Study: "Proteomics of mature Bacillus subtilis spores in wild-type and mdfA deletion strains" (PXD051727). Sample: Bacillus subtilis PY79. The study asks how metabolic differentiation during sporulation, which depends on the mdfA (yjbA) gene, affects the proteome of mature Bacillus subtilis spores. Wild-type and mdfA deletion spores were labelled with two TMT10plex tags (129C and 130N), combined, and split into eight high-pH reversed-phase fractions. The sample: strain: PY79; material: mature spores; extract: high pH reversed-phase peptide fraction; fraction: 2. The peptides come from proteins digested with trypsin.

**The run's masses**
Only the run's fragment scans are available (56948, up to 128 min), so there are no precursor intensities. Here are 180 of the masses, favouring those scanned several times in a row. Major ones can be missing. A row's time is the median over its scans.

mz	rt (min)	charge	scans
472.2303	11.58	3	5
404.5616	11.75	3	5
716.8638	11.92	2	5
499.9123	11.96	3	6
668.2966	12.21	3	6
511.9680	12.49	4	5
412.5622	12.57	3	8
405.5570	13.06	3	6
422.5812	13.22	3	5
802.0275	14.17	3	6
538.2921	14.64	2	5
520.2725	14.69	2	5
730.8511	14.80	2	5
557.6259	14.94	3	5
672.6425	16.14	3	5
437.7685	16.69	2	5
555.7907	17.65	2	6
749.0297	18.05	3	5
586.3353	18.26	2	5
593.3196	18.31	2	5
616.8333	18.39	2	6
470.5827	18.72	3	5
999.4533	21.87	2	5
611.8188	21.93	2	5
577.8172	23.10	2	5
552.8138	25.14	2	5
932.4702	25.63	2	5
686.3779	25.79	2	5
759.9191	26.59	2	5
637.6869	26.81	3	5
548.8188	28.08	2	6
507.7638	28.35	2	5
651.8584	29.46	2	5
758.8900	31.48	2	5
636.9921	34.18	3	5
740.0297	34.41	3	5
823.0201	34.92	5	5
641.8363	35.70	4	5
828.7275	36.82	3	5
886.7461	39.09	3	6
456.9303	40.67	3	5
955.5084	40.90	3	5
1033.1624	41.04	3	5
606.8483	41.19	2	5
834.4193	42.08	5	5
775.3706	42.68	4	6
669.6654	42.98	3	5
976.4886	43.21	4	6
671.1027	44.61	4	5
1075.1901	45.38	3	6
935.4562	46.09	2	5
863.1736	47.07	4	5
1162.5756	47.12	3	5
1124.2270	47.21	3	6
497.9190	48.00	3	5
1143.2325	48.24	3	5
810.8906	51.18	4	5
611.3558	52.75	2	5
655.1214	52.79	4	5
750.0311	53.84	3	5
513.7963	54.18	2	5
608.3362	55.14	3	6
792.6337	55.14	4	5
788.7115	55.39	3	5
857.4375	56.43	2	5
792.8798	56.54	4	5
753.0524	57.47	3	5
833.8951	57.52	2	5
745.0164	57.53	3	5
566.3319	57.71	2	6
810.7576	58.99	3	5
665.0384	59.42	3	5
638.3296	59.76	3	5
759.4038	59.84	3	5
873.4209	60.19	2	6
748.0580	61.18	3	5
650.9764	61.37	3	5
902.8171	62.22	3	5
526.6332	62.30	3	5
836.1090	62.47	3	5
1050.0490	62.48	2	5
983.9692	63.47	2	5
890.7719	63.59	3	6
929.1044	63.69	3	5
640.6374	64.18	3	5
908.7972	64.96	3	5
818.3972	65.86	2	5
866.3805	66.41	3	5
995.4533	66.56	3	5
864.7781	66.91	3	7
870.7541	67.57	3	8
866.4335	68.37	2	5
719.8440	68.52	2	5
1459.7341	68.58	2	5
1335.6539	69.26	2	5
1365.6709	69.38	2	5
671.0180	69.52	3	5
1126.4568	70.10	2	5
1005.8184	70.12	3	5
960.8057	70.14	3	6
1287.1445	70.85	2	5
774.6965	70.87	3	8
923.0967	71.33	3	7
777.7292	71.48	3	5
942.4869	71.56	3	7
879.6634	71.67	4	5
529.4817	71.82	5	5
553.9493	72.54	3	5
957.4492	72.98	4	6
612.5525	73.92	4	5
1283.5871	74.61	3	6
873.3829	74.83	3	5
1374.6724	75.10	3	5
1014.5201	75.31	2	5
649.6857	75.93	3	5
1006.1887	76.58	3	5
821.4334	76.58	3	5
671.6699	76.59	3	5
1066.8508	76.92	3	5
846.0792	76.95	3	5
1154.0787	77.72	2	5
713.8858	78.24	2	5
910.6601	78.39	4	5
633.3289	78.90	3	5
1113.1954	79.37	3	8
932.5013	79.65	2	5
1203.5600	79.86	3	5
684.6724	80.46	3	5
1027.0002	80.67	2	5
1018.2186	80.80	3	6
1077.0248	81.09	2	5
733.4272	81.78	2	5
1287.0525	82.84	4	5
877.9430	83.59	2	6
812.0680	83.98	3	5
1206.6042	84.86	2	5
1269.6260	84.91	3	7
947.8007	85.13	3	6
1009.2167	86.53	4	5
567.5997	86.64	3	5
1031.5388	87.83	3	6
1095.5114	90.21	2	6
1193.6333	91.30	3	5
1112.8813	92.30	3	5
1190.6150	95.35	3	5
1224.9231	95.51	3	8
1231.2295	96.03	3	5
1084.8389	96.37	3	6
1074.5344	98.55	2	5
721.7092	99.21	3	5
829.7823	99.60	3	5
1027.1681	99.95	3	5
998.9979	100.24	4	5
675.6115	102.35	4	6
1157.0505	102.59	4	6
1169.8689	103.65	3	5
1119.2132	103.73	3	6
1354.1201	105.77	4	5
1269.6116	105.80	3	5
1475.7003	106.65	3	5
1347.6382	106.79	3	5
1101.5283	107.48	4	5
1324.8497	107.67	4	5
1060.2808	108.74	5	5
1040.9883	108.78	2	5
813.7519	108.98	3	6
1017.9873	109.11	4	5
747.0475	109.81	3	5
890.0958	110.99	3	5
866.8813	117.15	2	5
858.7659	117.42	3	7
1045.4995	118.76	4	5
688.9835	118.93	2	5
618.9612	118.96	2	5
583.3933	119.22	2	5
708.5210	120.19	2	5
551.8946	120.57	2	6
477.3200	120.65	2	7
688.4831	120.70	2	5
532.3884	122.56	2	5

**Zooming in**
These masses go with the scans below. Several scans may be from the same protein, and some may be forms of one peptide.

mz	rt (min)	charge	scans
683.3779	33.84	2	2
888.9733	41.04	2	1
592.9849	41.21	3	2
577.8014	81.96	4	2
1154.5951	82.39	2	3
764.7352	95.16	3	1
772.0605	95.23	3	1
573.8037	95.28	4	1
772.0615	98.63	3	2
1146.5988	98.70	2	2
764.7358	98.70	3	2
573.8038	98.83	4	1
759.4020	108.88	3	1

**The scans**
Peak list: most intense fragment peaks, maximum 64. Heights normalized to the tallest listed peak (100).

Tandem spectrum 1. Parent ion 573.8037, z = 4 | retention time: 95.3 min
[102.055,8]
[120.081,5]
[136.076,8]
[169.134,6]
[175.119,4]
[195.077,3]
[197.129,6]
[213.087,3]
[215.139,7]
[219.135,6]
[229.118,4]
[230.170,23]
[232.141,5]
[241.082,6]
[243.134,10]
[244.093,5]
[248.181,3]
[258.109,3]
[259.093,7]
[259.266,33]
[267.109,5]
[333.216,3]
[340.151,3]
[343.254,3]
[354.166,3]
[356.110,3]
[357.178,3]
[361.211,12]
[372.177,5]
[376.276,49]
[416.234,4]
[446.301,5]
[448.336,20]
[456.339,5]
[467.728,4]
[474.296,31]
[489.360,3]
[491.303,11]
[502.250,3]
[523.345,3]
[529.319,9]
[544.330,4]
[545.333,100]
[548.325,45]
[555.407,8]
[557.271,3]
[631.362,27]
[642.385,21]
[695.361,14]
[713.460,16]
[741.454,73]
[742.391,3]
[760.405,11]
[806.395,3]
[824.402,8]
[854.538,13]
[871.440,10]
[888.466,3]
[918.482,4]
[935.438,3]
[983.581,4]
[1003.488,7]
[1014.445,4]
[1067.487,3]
Sequence: [TMT6plex]-MIAPVLEELDQEM[Oxidation]GDK[TMT6plex]
P(correct): 0.99
Source protein: Thioredoxin (trxA, P14949)
Identified fragments:
[102.055,8] E immonium
[120.081,5] ?
[136.076,8] ?
[169.134,6] int. PV-CO
[175.119,4] ?
[195.077,3] ?
[197.129,6] int. PV
[213.087,3] ?
[215.139,7] int. LE-CO
[219.135,6] ?
[229.118,4] int. LD
[230.170,23] whole tag
[232.141,5] ?
[241.082,6] int. EE-H2O
[243.134,10] int. LE
[244.093,5] int. DQ
[248.181,3] ?
[258.109,3] int. QE
[259.093,7] int. EE
[259.266,33] ?
[267.109,5] ?
[333.216,3] a1
[340.151,3] ?
[343.254,3] ?
[354.166,3] int. LEE-H2O
[356.110,3] ?
[357.178,3] int. LDQ
[361.211,12] b1
[372.177,5] int. LEE
[376.276,49] y1
[416.234,4] ?
[446.301,5] a2
[448.336,20] ?
[456.339,5] ?
[467.728,4] y6-H2O²⁺
[474.296,31] b2
[489.360,3] ?
[491.303,11] y2
[502.250,3] ?
[523.345,3] ?
[529.319,9] ?
[544.330,4] ?
[545.333,100] b3
[548.325,45] y3
[555.407,8] ?
[557.271,3] ?
[631.362,27] y4-CH4SO
[642.385,21] b4
[695.361,14] y4
[713.460,16] a5
[741.454,73] b5
[742.391,3] ?
[760.405,11] y5-CH4SO
[806.395,3] y5-H2O
[824.402,8] y5
[854.538,13] b6
[871.440,10] ?
[888.466,3] y6-CH4SO
[918.482,4] ?
[935.438,3] y6-NH3
[983.581,4] b7
[1003.488,7] y7-CH4SO
[1014.445,4] ?
[1067.487,3] y7

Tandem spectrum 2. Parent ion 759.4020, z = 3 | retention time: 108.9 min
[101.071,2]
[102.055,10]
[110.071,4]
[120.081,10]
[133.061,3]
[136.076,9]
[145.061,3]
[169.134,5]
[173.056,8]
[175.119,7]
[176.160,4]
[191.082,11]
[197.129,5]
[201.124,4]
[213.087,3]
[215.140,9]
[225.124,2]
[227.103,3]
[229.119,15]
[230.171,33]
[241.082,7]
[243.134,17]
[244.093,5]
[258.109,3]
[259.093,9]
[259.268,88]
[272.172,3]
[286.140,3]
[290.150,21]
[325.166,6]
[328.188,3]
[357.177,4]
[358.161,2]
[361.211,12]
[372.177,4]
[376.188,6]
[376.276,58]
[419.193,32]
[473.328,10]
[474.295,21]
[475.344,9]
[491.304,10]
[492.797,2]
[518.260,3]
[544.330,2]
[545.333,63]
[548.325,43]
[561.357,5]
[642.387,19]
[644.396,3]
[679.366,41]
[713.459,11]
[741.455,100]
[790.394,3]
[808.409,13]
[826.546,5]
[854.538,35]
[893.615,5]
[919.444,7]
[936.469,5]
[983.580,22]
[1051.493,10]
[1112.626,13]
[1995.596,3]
Against scan 1, this peptide measures about 16.00 Da lighter. The peaks in common include scan 1's b3, b4, b5, b6, b7, y1, y2 and y3. Shifted by that mass: scan 1's y4 to 679.366, y5 to 808.409, y7 to 1051.493.
Sequence: [TMT6plex]-MIAPVLEELDQEMGDK[TMT6plex]
P(correct): 0.99
Source protein: Thioredoxin (trxA, P14949)
Identified fragments:
[101.071,2] Q immonium
[102.055,10] E immonium
[110.071,4] ?
[120.081,10] ?
[133.061,3] ?
[136.076,9] ?
[145.061,3] int. GD-CO
[169.134,5] int. PV-CO
[173.056,8] int. GD
[175.119,7] ?
[176.160,4] ?
[191.082,11] ?
[197.129,5] int. PV
[201.124,4] int. LD-CO
[213.087,3] ?
[215.140,9] int. LE-CO
[225.124,2] int. LE-H2O
[227.103,3] ?
[229.119,15] int. LD
[230.171,33] whole tag
[241.082,7] int. EE-H2O
[243.134,17] int. LE
[244.093,5] int. DQ
[258.109,3] int. QE
[259.093,9] int. EE
[259.268,88] ?
[272.172,3] ?
[286.140,3] ?
[290.150,21] ?
[325.166,6] ?
[328.188,3] ?
[357.177,4] int. LDQ
[358.161,2] int. ELD
[361.211,12] b1
[372.177,4] int. LEE
[376.188,6] ?
[376.276,58] y1
[419.193,32] ?
[473.328,10] ?
[474.295,21] b2
[475.344,9] ?
[491.304,10] y2
[492.797,2] ?
[518.260,3] ?
[544.330,2] ?
[545.333,63] b3
[548.325,43] y3
[561.357,5] ?
[642.387,19] b4
[644.396,3] ?
[679.366,41] y4
[713.459,11] a5
[741.455,100] b5
[790.394,3] y5-H2O
[808.409,13] y5
[826.546,5] a6
[854.538,35] b6
[893.615,5] ?
[919.444,7] y6-NH3
[936.469,5] y6
[983.580,22] b7
[1051.493,10] y7
[1112.626,13] b8
[1995.596,3] ?

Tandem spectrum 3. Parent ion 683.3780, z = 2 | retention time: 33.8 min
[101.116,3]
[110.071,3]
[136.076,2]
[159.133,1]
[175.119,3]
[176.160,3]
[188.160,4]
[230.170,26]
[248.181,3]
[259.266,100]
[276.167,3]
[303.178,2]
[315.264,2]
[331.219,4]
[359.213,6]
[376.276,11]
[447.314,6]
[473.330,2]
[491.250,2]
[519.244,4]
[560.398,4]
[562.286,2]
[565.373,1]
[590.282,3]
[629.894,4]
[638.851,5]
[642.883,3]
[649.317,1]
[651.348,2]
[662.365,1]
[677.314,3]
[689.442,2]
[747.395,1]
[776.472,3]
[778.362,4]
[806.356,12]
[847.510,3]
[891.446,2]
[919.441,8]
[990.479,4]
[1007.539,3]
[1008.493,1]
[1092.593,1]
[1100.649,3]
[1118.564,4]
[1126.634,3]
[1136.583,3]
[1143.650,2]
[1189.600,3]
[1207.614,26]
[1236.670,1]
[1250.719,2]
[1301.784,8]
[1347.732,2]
Sequence: [TMT6plex]-EC[Carbamidomethyl]ASELAK[TMT6plex]
P(correct): 0.99
Source protein: Putative competence-damage inducible protein (cinA, P46323)
Identified fragments:
[101.116,3] ?
[110.071,3] ?
[136.076,2] ?
[159.133,1] ?
[175.119,3] ?
[176.160,3] ?
[188.160,4] ?
[230.170,26] whole tag
[248.181,3] ?
[259.266,100] ?
[276.167,3] ?
[303.178,2] ?
[315.264,2] ?
[331.219,4] a1
[359.213,6] b1
[376.276,11] y1
[447.314,6] y2
[473.330,2] ?
[491.250,2] a2
[519.244,4] b2
[560.398,4] y3
[562.286,2] a3
[565.373,1] ?
[590.282,3] b3
[629.894,4] ?
[638.851,5] ?
[642.883,3] ?
[649.317,1] a4
[651.348,2] ?
[662.365,1] ?
[677.314,3] b4
[689.442,2] y4
[747.395,1] ?
[776.472,3] y5
[778.362,4] a5
[806.356,12] b5
[847.510,3] y6
[891.446,2] a6
[919.441,8] b6
[990.479,4] b7
[1007.539,3] y7
[1008.493,1] ?
[1092.593,1] ?
[1100.649,3] ?
[1118.564,4] ?
[1126.634,3] ?
[1136.583,3] ?
[1143.650,2] ?
[1189.600,3] ?
[1207.614,26] ?
[1236.670,1] ?
[1250.719,2] ?
[1301.784,8] ?
[1347.732,2] ?

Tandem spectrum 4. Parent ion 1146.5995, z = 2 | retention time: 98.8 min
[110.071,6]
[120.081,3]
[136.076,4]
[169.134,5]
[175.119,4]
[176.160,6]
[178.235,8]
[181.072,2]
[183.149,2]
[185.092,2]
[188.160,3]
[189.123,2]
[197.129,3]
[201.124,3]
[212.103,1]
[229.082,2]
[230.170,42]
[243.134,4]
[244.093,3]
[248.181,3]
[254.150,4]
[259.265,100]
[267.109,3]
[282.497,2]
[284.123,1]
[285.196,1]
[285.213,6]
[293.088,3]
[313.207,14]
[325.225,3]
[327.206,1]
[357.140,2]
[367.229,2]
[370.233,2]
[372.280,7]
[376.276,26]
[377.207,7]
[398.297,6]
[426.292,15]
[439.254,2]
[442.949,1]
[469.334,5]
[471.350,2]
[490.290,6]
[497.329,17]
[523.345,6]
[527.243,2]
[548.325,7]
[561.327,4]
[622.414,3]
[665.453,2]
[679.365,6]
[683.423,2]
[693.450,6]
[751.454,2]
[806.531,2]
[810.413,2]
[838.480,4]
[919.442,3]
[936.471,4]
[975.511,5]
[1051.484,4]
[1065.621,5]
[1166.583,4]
Relative to scan 2, the neutral mass is about 16.00 Da heavier. Shared peaks include that scan's y1, y3, y4, y6 and y7. Moved by the same mass: that scan's b1 to 377.207, b2 to 490.290, b3 to 561.327.
Sequence: [TMT6plex]-M[Oxidation]IAPVLEELDQEMGDK[TMT6plex]
P(correct): 0.99
Source protein: Thioredoxin (trxA, P14949)
Identified fragments:
[110.071,6] ?
[120.081,3] ?
[136.076,4] ?
[169.134,5] ?
[175.119,4] ?
[176.160,6] ?
[178.235,8] ?
[181.072,2] ?
[183.149,2] ?
[185.092,2] ?
[188.160,3] ?
[189.123,2] ?
[197.129,3] ?
[201.124,3] ?
[212.103,1] ?
[229.082,2] ?
[230.170,42] whole tag
[243.134,4] ?
[244.093,3] ?
[248.181,3] ?
[254.150,4] ?
[259.265,100] ?
[267.109,3] ?
[282.497,2] ?
[284.123,1] ?
[285.196,1] ?
[285.213,6] ?
[293.088,3] ?
[313.207,14] ?
[325.225,3] ?
[327.206,1] ?
[357.140,2] ?
[367.229,2] ?
[370.233,2] ?
[372.280,7] ?
[376.276,26] y1
[377.207,7] b1
[398.297,6] ?
[426.292,15] b2-CH4SO
[439.254,2] ?
[442.949,1] ?
[469.334,5] ?
[471.350,2] ?
[490.290,6] b2
[497.329,17] b3-CH4SO
[523.345,6] ?
[527.243,2] ?
[548.325,7] y3
[561.327,4] b3
[622.414,3] ?
[665.453,2] ?
[679.365,6] y4
[683.423,2] ?
[693.450,6] b5-CH4SO
[751.454,2] ?
[806.531,2] b6-CH4SO
[810.413,2] ?
[838.480,4] ?
[919.442,3] y6-NH3
[936.471,4] y6
[975.511,5] ?
[1051.484,4] y7
[1065.621,5] ?
[1166.583,4] ?

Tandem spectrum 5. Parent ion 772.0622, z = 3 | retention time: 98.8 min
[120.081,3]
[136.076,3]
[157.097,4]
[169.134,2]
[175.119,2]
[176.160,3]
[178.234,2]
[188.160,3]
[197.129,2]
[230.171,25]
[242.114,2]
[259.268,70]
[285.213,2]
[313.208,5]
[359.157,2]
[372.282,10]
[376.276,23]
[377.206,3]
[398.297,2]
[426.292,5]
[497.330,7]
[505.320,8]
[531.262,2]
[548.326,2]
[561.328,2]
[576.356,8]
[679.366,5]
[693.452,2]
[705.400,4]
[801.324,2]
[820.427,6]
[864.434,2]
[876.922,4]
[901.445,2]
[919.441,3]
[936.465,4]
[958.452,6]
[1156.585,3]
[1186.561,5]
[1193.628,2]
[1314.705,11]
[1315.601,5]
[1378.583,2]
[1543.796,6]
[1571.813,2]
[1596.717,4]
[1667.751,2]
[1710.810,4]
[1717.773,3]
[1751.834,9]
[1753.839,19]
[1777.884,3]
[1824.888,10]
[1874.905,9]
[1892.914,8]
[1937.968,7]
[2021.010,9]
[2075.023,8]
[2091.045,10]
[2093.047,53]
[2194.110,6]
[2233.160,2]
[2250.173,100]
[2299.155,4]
Compared with scan 4, this peptide measures about 21.98 Da heavier. Shared peaks include scan 4's b1, b3, y1, y3, y4 and y6.
Sequence: [TMT6plex]-M[Oxidation]IAPVLEELDQEMGDK[TMT6plex] and a sodium ion in place of a proton (+21.982 Da), position not fixed by the fragments
P(correct): 0.90
Source protein: Thioredoxin (trxA, P14949)
Identified fragments:
[120.081,3] ?
[136.076,3] ?
[157.097,4] ?
[169.134,2] ?
[175.119,2] ?
[176.160,3] ?
[178.234,2] ?
[188.160,3] ?
[197.129,2] ?
[230.171,25] whole tag
[242.114,2] ?
[259.268,70] ?
[285.213,2] ?
[313.208,5] ?
[359.157,2] ?
[372.282,10] ?
[376.276,23] y1
[377.206,3] b1
[398.297,2] ?
[426.292,5] b2-CH4SO
[497.330,7] b3-CH4SO
[505.320,8] ?
[531.262,2] ?
[548.326,2] y3
[561.328,2] b3
[576.356,8] ?
[679.366,5] y4
[693.452,2] b5-CH4SO
[705.400,4] ?
[801.324,2] ?
[820.427,6] ?
[864.434,2] ?
[876.922,4] ?
[901.445,2] ?
[919.441,3] y6-NH3
[936.465,4] y6
[958.452,6] ?
[1156.585,3] ?
[1186.561,5] y8
[1193.628,2] ?
[1314.705,11] ?
[1315.601,5] y9
[1378.583,2] ?
[1543.796,6] ?
[1571.813,2] b12-CH4SO
[1596.717,4] ?
[1667.751,2] ?
[1710.810,4] ?
[1717.773,3] ?
[1751.834,9] ?
[1753.839,19] y13
[1777.884,3] ?
[1824.888,10] y14
[1874.905,9] b15-CH4SO
[1892.914,8] ?
[1937.968,7] y15
[2021.010,9] ?
[2075.023,8] ?
[2091.045,10] ?
[2093.047,53] ?
[2194.110,6] ?
[2233.160,2] ?
[2250.173,100] ?
[2299.155,4] ?

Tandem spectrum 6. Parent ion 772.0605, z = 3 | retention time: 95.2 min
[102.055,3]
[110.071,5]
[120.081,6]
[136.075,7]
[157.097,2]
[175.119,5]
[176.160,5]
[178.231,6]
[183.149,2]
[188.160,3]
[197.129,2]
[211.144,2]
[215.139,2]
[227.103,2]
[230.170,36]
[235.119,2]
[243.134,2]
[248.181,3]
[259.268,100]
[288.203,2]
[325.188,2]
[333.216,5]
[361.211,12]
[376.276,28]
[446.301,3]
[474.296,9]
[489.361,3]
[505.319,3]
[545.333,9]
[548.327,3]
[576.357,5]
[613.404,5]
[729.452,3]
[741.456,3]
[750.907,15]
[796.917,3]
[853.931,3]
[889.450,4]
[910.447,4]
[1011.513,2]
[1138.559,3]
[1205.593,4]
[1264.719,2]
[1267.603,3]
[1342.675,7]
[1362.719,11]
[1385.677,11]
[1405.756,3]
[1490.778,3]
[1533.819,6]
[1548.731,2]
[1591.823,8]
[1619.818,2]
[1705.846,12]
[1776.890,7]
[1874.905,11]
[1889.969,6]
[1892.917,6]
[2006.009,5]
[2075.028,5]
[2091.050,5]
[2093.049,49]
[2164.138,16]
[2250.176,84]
Sequence: [TMT6plex]-MIAPVLEELDQEM[Oxidation]GDK[TMT6plex] plus a sodium ion in place of a proton (+21.982 Da), site not determined
P(correct): 0.40
Source protein: Thioredoxin (trxA, P14949), if the peptide is right
Identified fragments:
[102.055,3] E immonium
[110.071,5] ?
[120.081,6] ?
[136.075,7] ?
[157.097,2] ?
[175.119,5] ?
[176.160,5] ?
[178.231,6] ?
[183.149,2] ?
[188.160,3] ?
[197.129,2] ?
[211.144,2] ?
[215.139,2] ?
[227.103,2] ?
[230.170,36] whole tag
[235.119,2] ?
[243.134,2] ?
[248.181,3] ?
[259.268,100] ?
[288.203,2] ?
[325.188,2] ?
[333.216,5] a1
[361.211,12] b1
[376.276,28] y1
[446.301,3] a2
[474.296,9] b2
[489.361,3] ?
[505.319,3] ?
[545.333,9] b3
[548.327,3] y3
[576.357,5] ?
[613.404,5] ?
[729.452,3] ?
[741.456,3] b5
[750.907,15] ?
[796.917,3] ?
[853.931,3] ?
[889.450,4] ?
[910.447,4] ?
[1011.513,2] ?
[1138.559,3] y8-CH4SO
[1205.593,4] ?
[1264.719,2] ?
[1267.603,3] y9-CH4SO
[1342.675,7] ?
[1362.719,11] b10
[1385.677,11] ?
[1405.756,3] ?
[1490.778,3] b11
[1533.819,6] ?
[1548.731,2] ?
[1591.823,8] a12
[1619.818,2] b12
[1705.846,12] y13-CH4SO
[1776.890,7] y14-CH4SO
[1874.905,11] b15-CH4SO
[1889.969,6] y15-CH4SO
[1892.917,6] ?
[2006.009,5] ?
[2075.028,5] ?
[2091.050,5] ?
[2093.049,49] ?
[2164.138,16] ?
[2250.176,84] ?

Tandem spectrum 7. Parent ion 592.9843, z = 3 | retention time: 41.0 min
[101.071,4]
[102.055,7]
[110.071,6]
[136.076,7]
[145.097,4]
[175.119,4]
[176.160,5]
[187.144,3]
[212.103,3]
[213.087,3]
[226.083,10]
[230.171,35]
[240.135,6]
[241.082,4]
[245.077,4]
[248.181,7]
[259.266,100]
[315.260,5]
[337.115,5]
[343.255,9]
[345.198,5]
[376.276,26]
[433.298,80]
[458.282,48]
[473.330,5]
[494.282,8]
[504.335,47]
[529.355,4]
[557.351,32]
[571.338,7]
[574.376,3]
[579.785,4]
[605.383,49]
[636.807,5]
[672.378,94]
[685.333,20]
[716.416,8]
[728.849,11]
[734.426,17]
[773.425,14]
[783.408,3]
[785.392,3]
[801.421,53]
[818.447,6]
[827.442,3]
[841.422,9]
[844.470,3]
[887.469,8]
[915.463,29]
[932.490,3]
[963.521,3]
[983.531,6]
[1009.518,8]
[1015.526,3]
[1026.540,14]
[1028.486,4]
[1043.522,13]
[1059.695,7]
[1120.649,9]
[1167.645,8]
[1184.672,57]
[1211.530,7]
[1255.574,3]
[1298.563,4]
Sequence: [TMT6plex]-IDVDENQETAGK[TMT6plex]
P(correct): 0.99
Source protein: Thioredoxin (trxA, P14949)
Identified fragments:
[101.071,4] Q immonium
[102.055,7] E immonium
[110.071,6] ?
[136.076,7] ?
[145.097,4] ?
[175.119,4] ?
[176.160,5] ?
[187.144,3] ?
[212.103,3] ?
[213.087,3] ?
[226.083,10] ?
[230.171,35] whole tag
[240.135,6] ?
[241.082,4] ?
[245.077,4] int. DE
[248.181,7] ?
[259.266,100] ?
[315.260,5] a1
[337.115,5] ?
[343.255,9] b1
[345.198,5] ?
[376.276,26] y1
[433.298,80] y2
[458.282,48] b2
[473.330,5] ?
[494.282,8] ?
[504.335,47] y3
[529.355,4] a3
[557.351,32] b3
[571.338,7] ?
[574.376,3] ?
[579.785,4] ?
[605.383,49] y4
[636.807,5] ?
[672.378,94] b4
[685.333,20] ?
[716.416,8] y5-H2O
[728.849,11] ?
[734.426,17] y5
[773.425,14] a5
[783.408,3] b5-H2O
[785.392,3] ?
[801.421,53] b5
[818.447,6] ?
[827.442,3] ?
[841.422,9] ?
[844.470,3] y6-H2O
[887.469,8] a6
[915.463,29] b6
[932.490,3] ?
[963.521,3] ?
[983.531,6] ?
[1009.518,8] ?
[1015.526,3] a7
[1026.540,14] ?
[1028.486,4] ?
[1043.522,13] b7
[1059.695,7] ?
[1120.649,9] ?
[1167.645,8] ?
[1184.672,57] ?
[1211.530,7] ?
[1255.574,3] ?
[1298.563,4] ?

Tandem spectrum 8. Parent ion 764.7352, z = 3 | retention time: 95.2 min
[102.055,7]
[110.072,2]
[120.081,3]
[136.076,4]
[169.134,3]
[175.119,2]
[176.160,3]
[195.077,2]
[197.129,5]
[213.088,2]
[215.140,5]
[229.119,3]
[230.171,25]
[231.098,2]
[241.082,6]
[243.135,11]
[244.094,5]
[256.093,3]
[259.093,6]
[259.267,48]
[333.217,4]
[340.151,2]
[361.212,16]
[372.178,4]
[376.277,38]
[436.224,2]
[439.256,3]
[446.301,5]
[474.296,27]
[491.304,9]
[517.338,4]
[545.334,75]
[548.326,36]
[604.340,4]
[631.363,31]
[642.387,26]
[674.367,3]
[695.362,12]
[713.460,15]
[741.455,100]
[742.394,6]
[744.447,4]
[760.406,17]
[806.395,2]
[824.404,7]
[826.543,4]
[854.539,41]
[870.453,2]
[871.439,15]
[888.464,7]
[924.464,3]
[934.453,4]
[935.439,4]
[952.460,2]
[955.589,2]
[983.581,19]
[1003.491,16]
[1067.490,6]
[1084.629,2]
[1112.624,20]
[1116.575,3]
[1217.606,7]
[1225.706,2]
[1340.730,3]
The same neutral mass as scan 1, in a different charge state and at about the same time. Shared peaks include that scan's b6, b7, y1, y2, y3, y4, y5 and y7.
Sequence: [TMT6plex]-MIAPVLEELDQEM[Oxidation]GDK[TMT6plex]
P(correct): 0.99
Source protein: Thioredoxin (trxA, P14949)
Identified fragments:
[102.055,7] E immonium
[110.072,2] ?
[120.081,3] ?
[136.076,4] ?
[169.134,3] int. PV-CO
[175.119,2] ?
[176.160,3] ?
[195.077,2] ?
[197.129,5] int. PV
[213.088,2] ?
[215.140,5] int. LE-CO
[229.119,3] int. LD
[230.171,25] whole tag
[231.098,2] int. EE-CO
[241.082,6] int. EE-H2O
[243.135,11] int. LE
[244.094,5] int. DQ
[256.093,3] ?
[259.093,6] int. EE
[259.267,48] ?
[333.217,4] a1
[340.151,2] ?
[361.212,16] b1
[372.178,4] int. LEE
[376.277,38] y1
[436.224,2] ?
[439.256,3] int. PVLE
[446.301,5] a2
[474.296,27] b2
[491.304,9] y2
[517.338,4] a3
[545.334,75] b3
[548.326,36] y3
[604.340,4] ?
[631.363,31] y4-CH4SO
[642.387,26] b4
[674.367,3] ?
[695.362,12] y4
[713.460,15] a5
[741.455,100] b5
[742.394,6] ?
[744.447,4] ?
[760.406,17] y5-CH4SO
[806.395,2] y5-H2O
[824.404,7] y5
[826.543,4] a6
[854.539,41] b6
[870.453,2] ?
[871.439,15] ?
[888.464,7] y6-CH4SO
[924.464,3] ?
[934.453,4] y6-H2O
[935.439,4] y6-NH3
[952.460,2] y6
[955.589,2] a7
[983.581,19] b7
[1003.491,16] y7-CH4SO
[1067.490,6] y7
[1084.629,2] a8
[1112.624,20] b8
[1116.575,3] y8-CH4SO
[1217.606,7] ?
[1225.706,2] b9
[1340.730,3] b10

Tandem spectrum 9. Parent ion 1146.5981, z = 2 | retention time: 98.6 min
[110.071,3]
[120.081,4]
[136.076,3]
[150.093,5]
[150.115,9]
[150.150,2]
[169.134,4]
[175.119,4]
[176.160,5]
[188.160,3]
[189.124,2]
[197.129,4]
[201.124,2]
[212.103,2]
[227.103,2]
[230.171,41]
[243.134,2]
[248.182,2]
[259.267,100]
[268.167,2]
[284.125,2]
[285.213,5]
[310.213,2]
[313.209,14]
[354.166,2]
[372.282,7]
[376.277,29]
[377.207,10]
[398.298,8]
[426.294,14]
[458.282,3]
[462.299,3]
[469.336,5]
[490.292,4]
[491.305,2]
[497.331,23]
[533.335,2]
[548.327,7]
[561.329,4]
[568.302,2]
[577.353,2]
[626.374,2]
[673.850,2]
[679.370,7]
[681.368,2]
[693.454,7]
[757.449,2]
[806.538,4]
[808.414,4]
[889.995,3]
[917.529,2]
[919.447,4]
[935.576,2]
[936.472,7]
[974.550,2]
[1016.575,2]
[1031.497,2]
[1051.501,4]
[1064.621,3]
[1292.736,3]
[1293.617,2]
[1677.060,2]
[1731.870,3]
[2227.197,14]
The same neutral mass as scan 8, in a different charge state, but 3 min later. A modification may sit on another residue here, which would move the fragments between the two sites. Shared peaks include scan 8's y1, y2 and y3.
Sequence: [TMT6plex]-M[Oxidation]IAPVLEELDQEMGDK[TMT6plex]
P(correct): 0.99
Source protein: Thioredoxin (trxA, P14949)
Identified fragments:
[110.071,3] ?
[120.081,4] ?
[136.076,3] ?
[150.093,5] ?
[150.115,9] ?
[150.150,2] ?
[169.134,4] ?
[175.119,4] ?
[176.160,5] ?
[188.160,3] ?
[189.124,2] ?
[197.129,4] ?
[201.124,2] ?
[212.103,2] ?
[227.103,2] ?
[230.171,41] whole tag
[243.134,2] ?
[248.182,2] ?
[259.267,100] ?
[268.167,2] int. APV
[284.125,2] ?
[285.213,5] ?
[310.213,2] int. PVL
[313.209,14] ?
[354.166,2] ?
[372.282,7] ?
[376.277,29] y1
[377.207,10] b1
[398.298,8] ?
[426.294,14] b2-CH4SO
[458.282,3] ?
[462.299,3] a2
[469.336,5] ?
[490.292,4] b2
[491.305,2] y2
[497.331,23] b3-CH4SO
[533.335,2] a3
[548.327,7] y3
[561.329,4] b3
[568.302,2] int. PVLEE
[577.353,2] ?
[626.374,2] ?
[673.850,2] ?
[679.370,7] y4
[681.368,2] ?
[693.454,7] b5-CH4SO
[757.449,2] b5
[806.538,4] b6-CH4SO
[808.414,4] y5
[889.995,3] ?
[917.529,2] ?
[919.447,4] y6-NH3
[935.576,2] b7-CH4SO
[936.472,7] y6
[974.550,2] ?
[1016.575,2] ?
[1031.497,2] ?
[1051.501,4] y7
[1064.621,3] b8-CH4SO
[1292.736,3] b10-CH4SO
[1293.617,2] y9
[1677.060,2] ?
[1731.870,3] y13
[2227.197,14] ?

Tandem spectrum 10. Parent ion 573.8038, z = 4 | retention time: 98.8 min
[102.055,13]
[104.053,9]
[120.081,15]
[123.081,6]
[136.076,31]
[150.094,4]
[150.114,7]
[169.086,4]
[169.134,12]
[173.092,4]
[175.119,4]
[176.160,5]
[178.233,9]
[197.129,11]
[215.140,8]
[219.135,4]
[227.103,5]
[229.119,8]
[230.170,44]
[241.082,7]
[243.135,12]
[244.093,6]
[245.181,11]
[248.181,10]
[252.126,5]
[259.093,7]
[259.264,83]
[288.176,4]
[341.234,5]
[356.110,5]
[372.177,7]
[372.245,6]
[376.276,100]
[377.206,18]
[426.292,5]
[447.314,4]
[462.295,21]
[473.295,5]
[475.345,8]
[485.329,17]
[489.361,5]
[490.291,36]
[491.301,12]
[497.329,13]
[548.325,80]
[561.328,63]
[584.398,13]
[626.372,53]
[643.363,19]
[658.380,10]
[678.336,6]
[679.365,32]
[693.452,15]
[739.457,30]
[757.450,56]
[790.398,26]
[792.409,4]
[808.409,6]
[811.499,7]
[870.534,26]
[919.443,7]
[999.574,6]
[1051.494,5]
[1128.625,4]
Same precursor as scan 1, but 4 min later. A modification may sit on another residue here, which would move the fragments between the two sites. Recurring here: that scan's y1, y2 and y3.
Sequence: [TMT6plex]-M[Oxidation]IAPVLEELDQEMGDK[TMT6plex]
P(correct): 0.99
Source protein: Thioredoxin (trxA, P14949)
Identified fragments:
[102.055,13] E immonium
[104.053,9] M immonium
[120.081,15] ?
[123.081,6] ?
[136.076,31] ?
[150.094,4] ?
[150.114,7] ?
[169.086,4] ?
[169.134,12] int. PV-CO
[173.092,4] ?
[175.119,4] ?
[176.160,5] ?
[178.233,9] ?
[197.129,11] int. PV
[215.140,8] int. LE-CO
[219.135,4] ?
[227.103,5] ?
[229.119,8] int. LD
[230.170,44] whole tag
[241.082,7] int. EE-H2O
[243.135,12] int. LE
[244.093,6] int. DQ
[245.181,11] ?
[248.181,10] ?
[252.126,5] ?
[259.093,7] int. EE
[259.264,83] ?
[288.176,4] ?
[341.234,5] ?
[356.110,5] ?
[372.177,7] int. LEE
[372.245,6] ?
[376.276,100] y1
[377.206,18] b1
[426.292,5] b2-CH4SO
[447.314,4] ?
[462.295,21] a2
[473.295,5] y2-H2O
[475.345,8] ?
[485.329,17] ?
[489.361,5] ?
[490.291,36] b2
[491.301,12] y2
[497.329,13] b3-CH4SO
[548.325,80] y3
[561.328,63] b3
[584.398,13] ?
[626.372,53] ?
[643.363,19] ?
[658.380,10] b4
[678.336,6] ?
[679.365,32] y4
[693.452,15] b5-CH4SO
[739.457,30] ?
[757.450,56] b5
[790.398,26] y5-H2O
[792.409,4] ?
[808.409,6] y5
[811.499,7] ?
[870.534,26] b6
[919.443,7] y6-NH3
[999.574,6] b7
[1051.494,5] y7
[1128.625,4] b8

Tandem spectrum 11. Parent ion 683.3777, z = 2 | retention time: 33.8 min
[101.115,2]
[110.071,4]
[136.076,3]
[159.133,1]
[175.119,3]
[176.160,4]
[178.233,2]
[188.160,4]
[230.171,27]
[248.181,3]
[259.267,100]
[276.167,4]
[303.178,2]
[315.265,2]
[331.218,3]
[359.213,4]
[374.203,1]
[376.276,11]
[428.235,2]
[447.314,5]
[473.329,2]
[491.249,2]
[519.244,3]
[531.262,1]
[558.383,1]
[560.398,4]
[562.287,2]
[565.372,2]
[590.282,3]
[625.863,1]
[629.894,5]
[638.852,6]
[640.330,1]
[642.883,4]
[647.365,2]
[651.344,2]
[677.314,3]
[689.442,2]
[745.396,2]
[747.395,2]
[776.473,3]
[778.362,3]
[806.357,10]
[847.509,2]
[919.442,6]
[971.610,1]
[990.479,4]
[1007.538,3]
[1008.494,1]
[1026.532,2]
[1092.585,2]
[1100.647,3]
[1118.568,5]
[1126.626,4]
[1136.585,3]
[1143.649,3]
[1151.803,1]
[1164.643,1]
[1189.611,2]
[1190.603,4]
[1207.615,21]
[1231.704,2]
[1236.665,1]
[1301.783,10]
Same precursor as scan 3 and at about the same time. The peaks in common include that scan's b7, y1, y2, y3, y4, y5, y6 and y7.
Sequence: [TMT6plex]-EC[Carbamidomethyl]ASELAK[TMT6plex]
P(correct): 0.99
Source protein: Putative competence-damage inducible protein (cinA, P46323)
Identified fragments:
[101.115,2] ?
[110.071,4] ?
[136.076,3] ?
[159.133,1] ?
[175.119,3] ?
[176.160,4] ?
[178.233,2] ?
[188.160,4] ?
[230.171,27] whole tag
[248.181,3] ?
[259.267,100] ?
[276.167,4] ?
[303.178,2] ?
[315.265,2] ?
[331.218,3] a1
[359.213,4] b1
[374.203,1] ?
[376.276,11] y1
[428.235,2] ?
[447.314,5] y2
[473.329,2] ?
[491.249,2] a2
[519.244,3] b2
[531.262,1] ?
[558.383,1] ?
[560.398,4] y3
[562.287,2] a3
[565.372,2] ?
[590.282,3] b3
[625.863,1] ?
[629.894,5] ?
[638.852,6] ?
[640.330,1] ?
[642.883,4] ?
[647.365,2] ?
[651.344,2] ?
[677.314,3] b4
[689.442,2] y4
[745.396,2] ?
[747.395,2] ?
[776.473,3] y5
[778.362,3] a5
[806.357,10] b5
[847.509,2] y6
[919.442,6] b6
[971.610,1] ?
[990.479,4] b7
[1007.538,3] y7
[1008.494,1] ?
[1026.532,2] ?
[1092.585,2] ?
[1100.647,3] ?
[1118.568,5] ?
[1126.626,4] ?
[1136.585,3] ?
[1143.649,3] ?
[1151.803,1] ?
[1164.643,1] ?
[1189.611,2] ?
[1190.603,4] ?
[1207.615,21] ?
[1231.704,2] ?
[1236.665,1] ?
[1301.783,10] ?

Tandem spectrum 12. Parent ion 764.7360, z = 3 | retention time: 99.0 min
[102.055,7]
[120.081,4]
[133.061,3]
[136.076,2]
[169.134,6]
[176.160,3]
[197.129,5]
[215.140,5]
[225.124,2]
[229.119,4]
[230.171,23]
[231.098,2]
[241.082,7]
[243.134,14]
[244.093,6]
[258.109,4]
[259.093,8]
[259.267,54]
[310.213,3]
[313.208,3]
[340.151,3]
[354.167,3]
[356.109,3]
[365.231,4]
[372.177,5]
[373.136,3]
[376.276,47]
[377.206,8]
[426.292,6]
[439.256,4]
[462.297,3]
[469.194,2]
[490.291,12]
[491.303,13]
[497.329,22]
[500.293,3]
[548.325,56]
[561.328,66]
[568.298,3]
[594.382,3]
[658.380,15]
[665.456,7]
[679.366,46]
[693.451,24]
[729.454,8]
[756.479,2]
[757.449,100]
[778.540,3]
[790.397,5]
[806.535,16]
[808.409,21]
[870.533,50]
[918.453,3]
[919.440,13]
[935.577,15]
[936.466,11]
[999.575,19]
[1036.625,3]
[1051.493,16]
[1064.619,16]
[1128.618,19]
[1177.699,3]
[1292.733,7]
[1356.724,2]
The same neutral mass as scan 10, in a different charge state and at about the same time. Shared peaks include scan 10's b7, b8, y1, y2, y3, y4, y5 and y7.
Sequence: [TMT6plex]-M[Oxidation]IAPVLEELDQEMGDK[TMT6plex]
P(correct): 0.99
Source protein: Thioredoxin (trxA, P14949)
Identified fragments:
[102.055,7] E immonium
[120.081,4] ?
[133.061,3] ?
[136.076,2] ?
[169.134,6] int. PV-CO
[176.160,3] ?
[197.129,5] int. PV
[215.140,5] int. LE-CO
[225.124,2] int. LE-H2O
[229.119,4] int. LD
[230.171,23] whole tag
[231.098,2] int. EE-CO
[241.082,7] int. EE-H2O
[243.134,14] int. LE
[244.093,6] int. DQ
[258.109,4] int. QE
[259.093,8] int. EE
[259.267,54] ?
[310.213,3] int. PVL
[313.208,3] ?
[340.151,3] ?
[354.167,3] int. LEE-H2O
[356.109,3] ?
[365.231,4] ?
[372.177,5] int. LEE
[373.136,3] int. DQE
[376.276,47] y1
[377.206,8] b1
[426.292,6] b2-CH4SO
[439.256,4] int. PVLE
[462.297,3] a2
[469.194,2] ?
[490.291,12] b2
[491.303,13] y2
[497.329,22] b3-CH4SO
[500.293,3] ?
[548.325,56] y3
[561.328,66] b3
[568.298,3] int. PVLEE
[594.382,3] b4-CH4SO
[658.380,15] b4
[665.456,7] ?
[679.366,46] y4
[693.451,24] b5-CH4SO
[729.454,8] a5
[756.479,2] ?
[757.449,100] b5
[778.540,3] ?
[790.397,5] y5-H2O
[806.535,16] b6-CH4SO
[808.409,21] y5
[870.533,50] b6
[918.453,3] y6-H2O
[919.440,13] y6-NH3
[935.577,15] b7-CH4SO
[936.466,11] y6
[999.575,19] b7
[1036.625,3] ?
[1051.493,16] y7
[1064.619,16] b8-CH4SO
[1128.618,19] b8
[1177.699,3] b9-CH4SO
[1292.733,7] b10-CH4SO
[1356.724,2] b10

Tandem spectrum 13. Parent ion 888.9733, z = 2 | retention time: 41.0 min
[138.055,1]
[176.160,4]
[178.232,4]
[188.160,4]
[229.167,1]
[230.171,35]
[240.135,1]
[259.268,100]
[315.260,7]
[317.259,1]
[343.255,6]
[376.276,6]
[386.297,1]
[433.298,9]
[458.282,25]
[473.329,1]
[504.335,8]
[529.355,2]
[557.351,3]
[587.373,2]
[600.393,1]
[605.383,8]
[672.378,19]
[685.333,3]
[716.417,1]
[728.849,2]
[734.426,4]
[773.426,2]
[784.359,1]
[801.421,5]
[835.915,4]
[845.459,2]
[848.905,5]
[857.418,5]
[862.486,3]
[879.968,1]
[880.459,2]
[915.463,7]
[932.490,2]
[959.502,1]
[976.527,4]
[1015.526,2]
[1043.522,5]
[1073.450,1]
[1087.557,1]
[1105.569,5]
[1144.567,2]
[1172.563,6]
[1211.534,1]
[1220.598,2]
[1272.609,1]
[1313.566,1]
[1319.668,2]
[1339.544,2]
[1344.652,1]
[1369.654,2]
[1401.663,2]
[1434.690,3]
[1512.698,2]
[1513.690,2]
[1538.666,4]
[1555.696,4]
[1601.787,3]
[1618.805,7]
The same neutral mass as scan 7, at another charge and at about the same time. Recurring here: that scan's b5, b6, b7, y1, y2, y3, y4 and y5.
Sequence: [TMT6plex]-IDVDENQETAGK[TMT6plex]
P(correct): 0.99
Source protein: Thioredoxin (trxA, P14949)
Identified fragments:
[138.055,1] ?
[176.160,4] ?
[178.232,4] ?
[188.160,4] ?
[229.167,1] ?
[230.171,35] whole tag
[240.135,1] ?
[259.268,100] ?
[315.260,7] a1
[317.259,1] ?
[343.255,6] b1
[376.276,6] y1
[386.297,1] ?
[433.298,9] y2
[458.282,25] b2
[473.329,1] ?
[504.335,8] y3
[529.355,2] a3
[557.351,3] b3
[587.373,2] y4-H2O
[600.393,1] ?
[605.383,8] y4
[672.378,19] b4
[685.333,3] ?
[716.417,1] y5-H2O
[728.849,2] ?
[734.426,4] y5
[773.426,2] a5
[784.359,1] ?
[801.421,5] b5
[835.915,4] ?
[845.459,2] y6-NH3
[848.905,5] ?
[857.418,5] ?
[862.486,3] y6
[879.968,1] precursor-H2O²⁺
[880.459,2] precursor-NH3²⁺
[915.463,7] b6
[932.490,2] ?
[959.502,1] y7-NH3
[976.527,4] y7
[1015.526,2] a7
[1043.522,5] b7
[1073.450,1] ?
[1087.557,1] y8-H2O
[1105.569,5] y8
[1144.567,2] a8
[1172.563,6] b8
[1211.534,1] ?
[1220.598,2] y9
[1272.609,1] ?
[1313.566,1] ?
[1319.668,2] y10
[1339.544,2] ?
[1344.652,1] b10
[1369.654,2] ?
[1401.663,2] b11
[1434.690,3] y11
[1512.698,2] ?
[1513.690,2] ?
[1538.666,4] ?
[1555.696,4] ?
[1601.787,3] ?
[1618.805,7] ?

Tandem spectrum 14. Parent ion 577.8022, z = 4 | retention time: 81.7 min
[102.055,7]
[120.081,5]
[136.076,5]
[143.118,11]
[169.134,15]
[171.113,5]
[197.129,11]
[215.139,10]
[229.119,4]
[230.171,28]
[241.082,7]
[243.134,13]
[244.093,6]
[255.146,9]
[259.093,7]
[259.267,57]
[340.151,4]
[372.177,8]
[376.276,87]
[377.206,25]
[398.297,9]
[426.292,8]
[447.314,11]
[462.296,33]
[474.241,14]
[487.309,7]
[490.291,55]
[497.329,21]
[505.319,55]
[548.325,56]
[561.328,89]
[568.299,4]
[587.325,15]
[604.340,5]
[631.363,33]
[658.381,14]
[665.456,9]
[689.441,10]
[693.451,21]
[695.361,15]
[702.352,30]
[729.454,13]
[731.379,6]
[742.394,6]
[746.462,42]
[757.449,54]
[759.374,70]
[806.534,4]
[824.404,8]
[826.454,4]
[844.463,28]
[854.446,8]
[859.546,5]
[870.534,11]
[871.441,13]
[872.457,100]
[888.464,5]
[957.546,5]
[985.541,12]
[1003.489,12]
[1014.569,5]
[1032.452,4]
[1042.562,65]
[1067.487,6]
Relative to scan 12, this peptide measures about 15.99 Da heavier. Recurring here: scan 12's b1, b2, b3, b4, b5, b6, y1 and y3. Moved by the same mass: that scan's y4 to 695.361, y5 to 824.404, y7 to 1067.487.
Sequence: [TMT6plex]-M[Oxidation]IAPVLEELDQEM[Oxidation]GDK[TMT6plex]
P(correct): 0.99
Source protein: Thioredoxin (trxA, P14949)
Identified fragments:
[102.055,7] E immonium
[120.081,5] ?
[136.076,5] ?
[143.118,11] ?
[169.134,15] ?
[171.113,5] ?
[197.129,11] ?
[215.139,10] ?
[229.119,4] ?
[230.171,28] whole tag
[241.082,7] ?
[243.134,13] ?
[244.093,6] ?
[255.146,9] ?
[259.093,7] ?
[259.267,57] ?
[340.151,4] ?
[372.177,8] int. LEE
[376.276,87] y1
[377.206,25] b1
[398.297,9] ?
[426.292,8] b2-CH4SO
[447.314,11] ?
[462.296,33] a2
[474.241,14] ?
[487.309,7] ?
[490.291,55] b2
[497.329,21] b3-CH4SO
[505.319,55] ?
[548.325,56] y3
[561.328,89] b3
[568.299,4] int. PVLEE
[587.325,15] ?
[604.340,5] ?
[631.363,33] y4-CH4SO
[658.381,14] b4
[665.456,9] ?
[689.441,10] ?
[693.451,21] b5-CH4SO
[695.361,15] y4
[702.352,30] ?
[729.454,13] a5
[731.379,6] ?
[742.394,6] ?
[746.462,42] ?
[757.449,54] b5
[759.374,70] ?
[806.534,4] b6-CH4SO
[824.404,8] y5
[826.454,4] ?
[844.463,28] ?
[854.446,8] ?
[859.546,5] ?
[870.534,11] b6
[871.441,13] ?
[872.457,100] ?
[888.464,5] y6-CH4SO
[957.546,5] ?
[985.541,12] ?
[1003.489,12] y7-CH4SO
[1014.569,5] ?
[1032.452,4] ?
[1042.562,65] ?
[1067.487,6] y7

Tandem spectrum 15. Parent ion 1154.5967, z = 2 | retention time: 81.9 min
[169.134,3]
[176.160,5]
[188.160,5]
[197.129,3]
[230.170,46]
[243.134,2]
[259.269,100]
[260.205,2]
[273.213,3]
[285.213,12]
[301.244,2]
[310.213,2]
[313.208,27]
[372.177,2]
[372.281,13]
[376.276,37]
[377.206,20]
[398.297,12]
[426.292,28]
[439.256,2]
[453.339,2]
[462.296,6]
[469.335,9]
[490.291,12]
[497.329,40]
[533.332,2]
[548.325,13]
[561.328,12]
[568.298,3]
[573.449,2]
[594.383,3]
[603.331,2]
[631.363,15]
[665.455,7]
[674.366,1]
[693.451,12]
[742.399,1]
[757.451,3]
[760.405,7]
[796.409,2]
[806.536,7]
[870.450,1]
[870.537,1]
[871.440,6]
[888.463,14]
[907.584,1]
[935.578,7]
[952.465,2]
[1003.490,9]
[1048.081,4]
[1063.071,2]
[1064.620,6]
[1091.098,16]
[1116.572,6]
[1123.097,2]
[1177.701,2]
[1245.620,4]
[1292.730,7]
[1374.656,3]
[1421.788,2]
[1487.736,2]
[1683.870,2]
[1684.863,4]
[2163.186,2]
The same neutral mass as scan 14, in a different charge state and at about the same time. Shared peaks include scan 14's b1, b2, b3, b5, b6, y1 and y3.
Sequence: [TMT6plex]-M[Oxidation]IAPVLEELDQEM[Oxidation]GDK[TMT6plex]
P(correct): 0.99
Source protein: Thioredoxin (trxA, P14949)
Identified fragments:
[169.134,3] ?
[176.160,5] ?
[188.160,5] ?
[197.129,3] ?
[230.170,46] whole tag
[243.134,2] ?
[259.269,100] ?
[260.205,2] ?
[273.213,3] ?
[285.213,12] ?
[301.244,2] ?
[310.213,2] ?
[313.208,27] ?
[372.177,2] ?
[372.281,13] ?
[376.276,37] y1
[377.206,20] b1
[398.297,12] ?
[426.292,28] b2-CH4SO
[439.256,2] ?
[453.339,2] ?
[462.296,6] a2
[469.335,9] ?
[490.291,12] b2
[497.329,40] b3-CH4SO
[533.332,2] a3
[548.325,13] y3
[561.328,12] b3
[568.298,3] ?
[573.449,2] ?
[594.383,3] b4-CH4SO
[603.331,2] ?
[631.363,15] y4-CH4SO
[665.455,7] ?
[674.366,1] ?
[693.451,12] b5-CH4SO
[742.399,1] ?
[757.451,3] b5
[760.405,7] y5-CH4SO
[796.409,2] ?
[806.536,7] b6-CH4SO
[870.450,1] ?
[870.537,1] b6
[871.440,6] ?
[888.463,14] y6-CH4SO
[907.584,1] ?
[935.578,7] b7-CH4SO
[952.465,2] y6
[1003.490,9] y7-CH4SO
[1048.081,4] ?
[1063.071,2] ?
[1064.620,6] b8-CH4SO
[1091.098,16] ?
[1116.572,6] y8-CH4SO
[1123.097,2] ?
[1177.701,2] b9-CH4SO
[1245.620,4] y9-CH4SO
[1292.730,7] b10-CH4SO
[1374.656,3] y10-CH4SO
[1421.788,2] ?
[1487.736,2] y11-CH4SO
[1683.870,2] y13-CH4SO
[1684.863,4] ?
[2163.186,2] ?

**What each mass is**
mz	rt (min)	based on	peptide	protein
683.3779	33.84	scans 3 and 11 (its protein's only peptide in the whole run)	[TMT6plex]-EC[Carbamidomethyl]ASELAK[TMT6plex]	cinA (rests on one peptide)
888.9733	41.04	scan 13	[TMT6plex]-IDVDENQETAGK[TMT6plex]	trxA
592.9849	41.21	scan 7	[TMT6plex]-IDVDENQETAGK[TMT6plex]	trxA
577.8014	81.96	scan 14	[TMT6plex]-M[Oxidation]IAPVLEELDQEM[Oxidation]GDK[TMT6plex]	trxA
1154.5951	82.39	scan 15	[TMT6plex]-M[Oxidation]IAPVLEELDQEM[Oxidation]GDK[TMT6plex]	trxA
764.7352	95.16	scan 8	[TMT6plex]-MIAPVLEELDQEM[Oxidation]GDK[TMT6plex]	trxA
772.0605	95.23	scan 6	[TMT6plex]-MIAPVLEELDQEM[Oxidation]GDK[TMT6plex] with a sodium ion in place of a proton (+21.982 Da); the site is not settled (only a guess)	trxA, if the peptide is right
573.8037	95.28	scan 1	[TMT6plex]-MIAPVLEELDQEM[Oxidation]GDK[TMT6plex]	trxA
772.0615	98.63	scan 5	[TMT6plex]-M[Oxidation]IAPVLEELDQEMGDK[TMT6plex] with a sodium ion in place of a proton (+21.982 Da); the site is not settled	trxA
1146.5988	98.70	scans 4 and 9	[TMT6plex]-M[Oxidation]IAPVLEELDQEMGDK[TMT6plex]	trxA
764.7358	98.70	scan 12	[TMT6plex]-M[Oxidation]IAPVLEELDQEMGDK[TMT6plex]	trxA
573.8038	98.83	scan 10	[TMT6plex]-M[Oxidation]IAPVLEELDQEMGDK[TMT6plex]	trxA
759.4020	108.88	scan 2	[TMT6plex]-MIAPVLEELDQEMGDK[TMT6plex]	trxA

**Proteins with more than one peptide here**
- Scans 1, 2, 4, 5, 7, 8, 9, 10, 12, 13, 14 and 15: 2 peptides of Thioredoxin (trxA, P14949). These scans cover residues 34-49 and 55-66 of its 104 residues. Scan 6 may belong here too.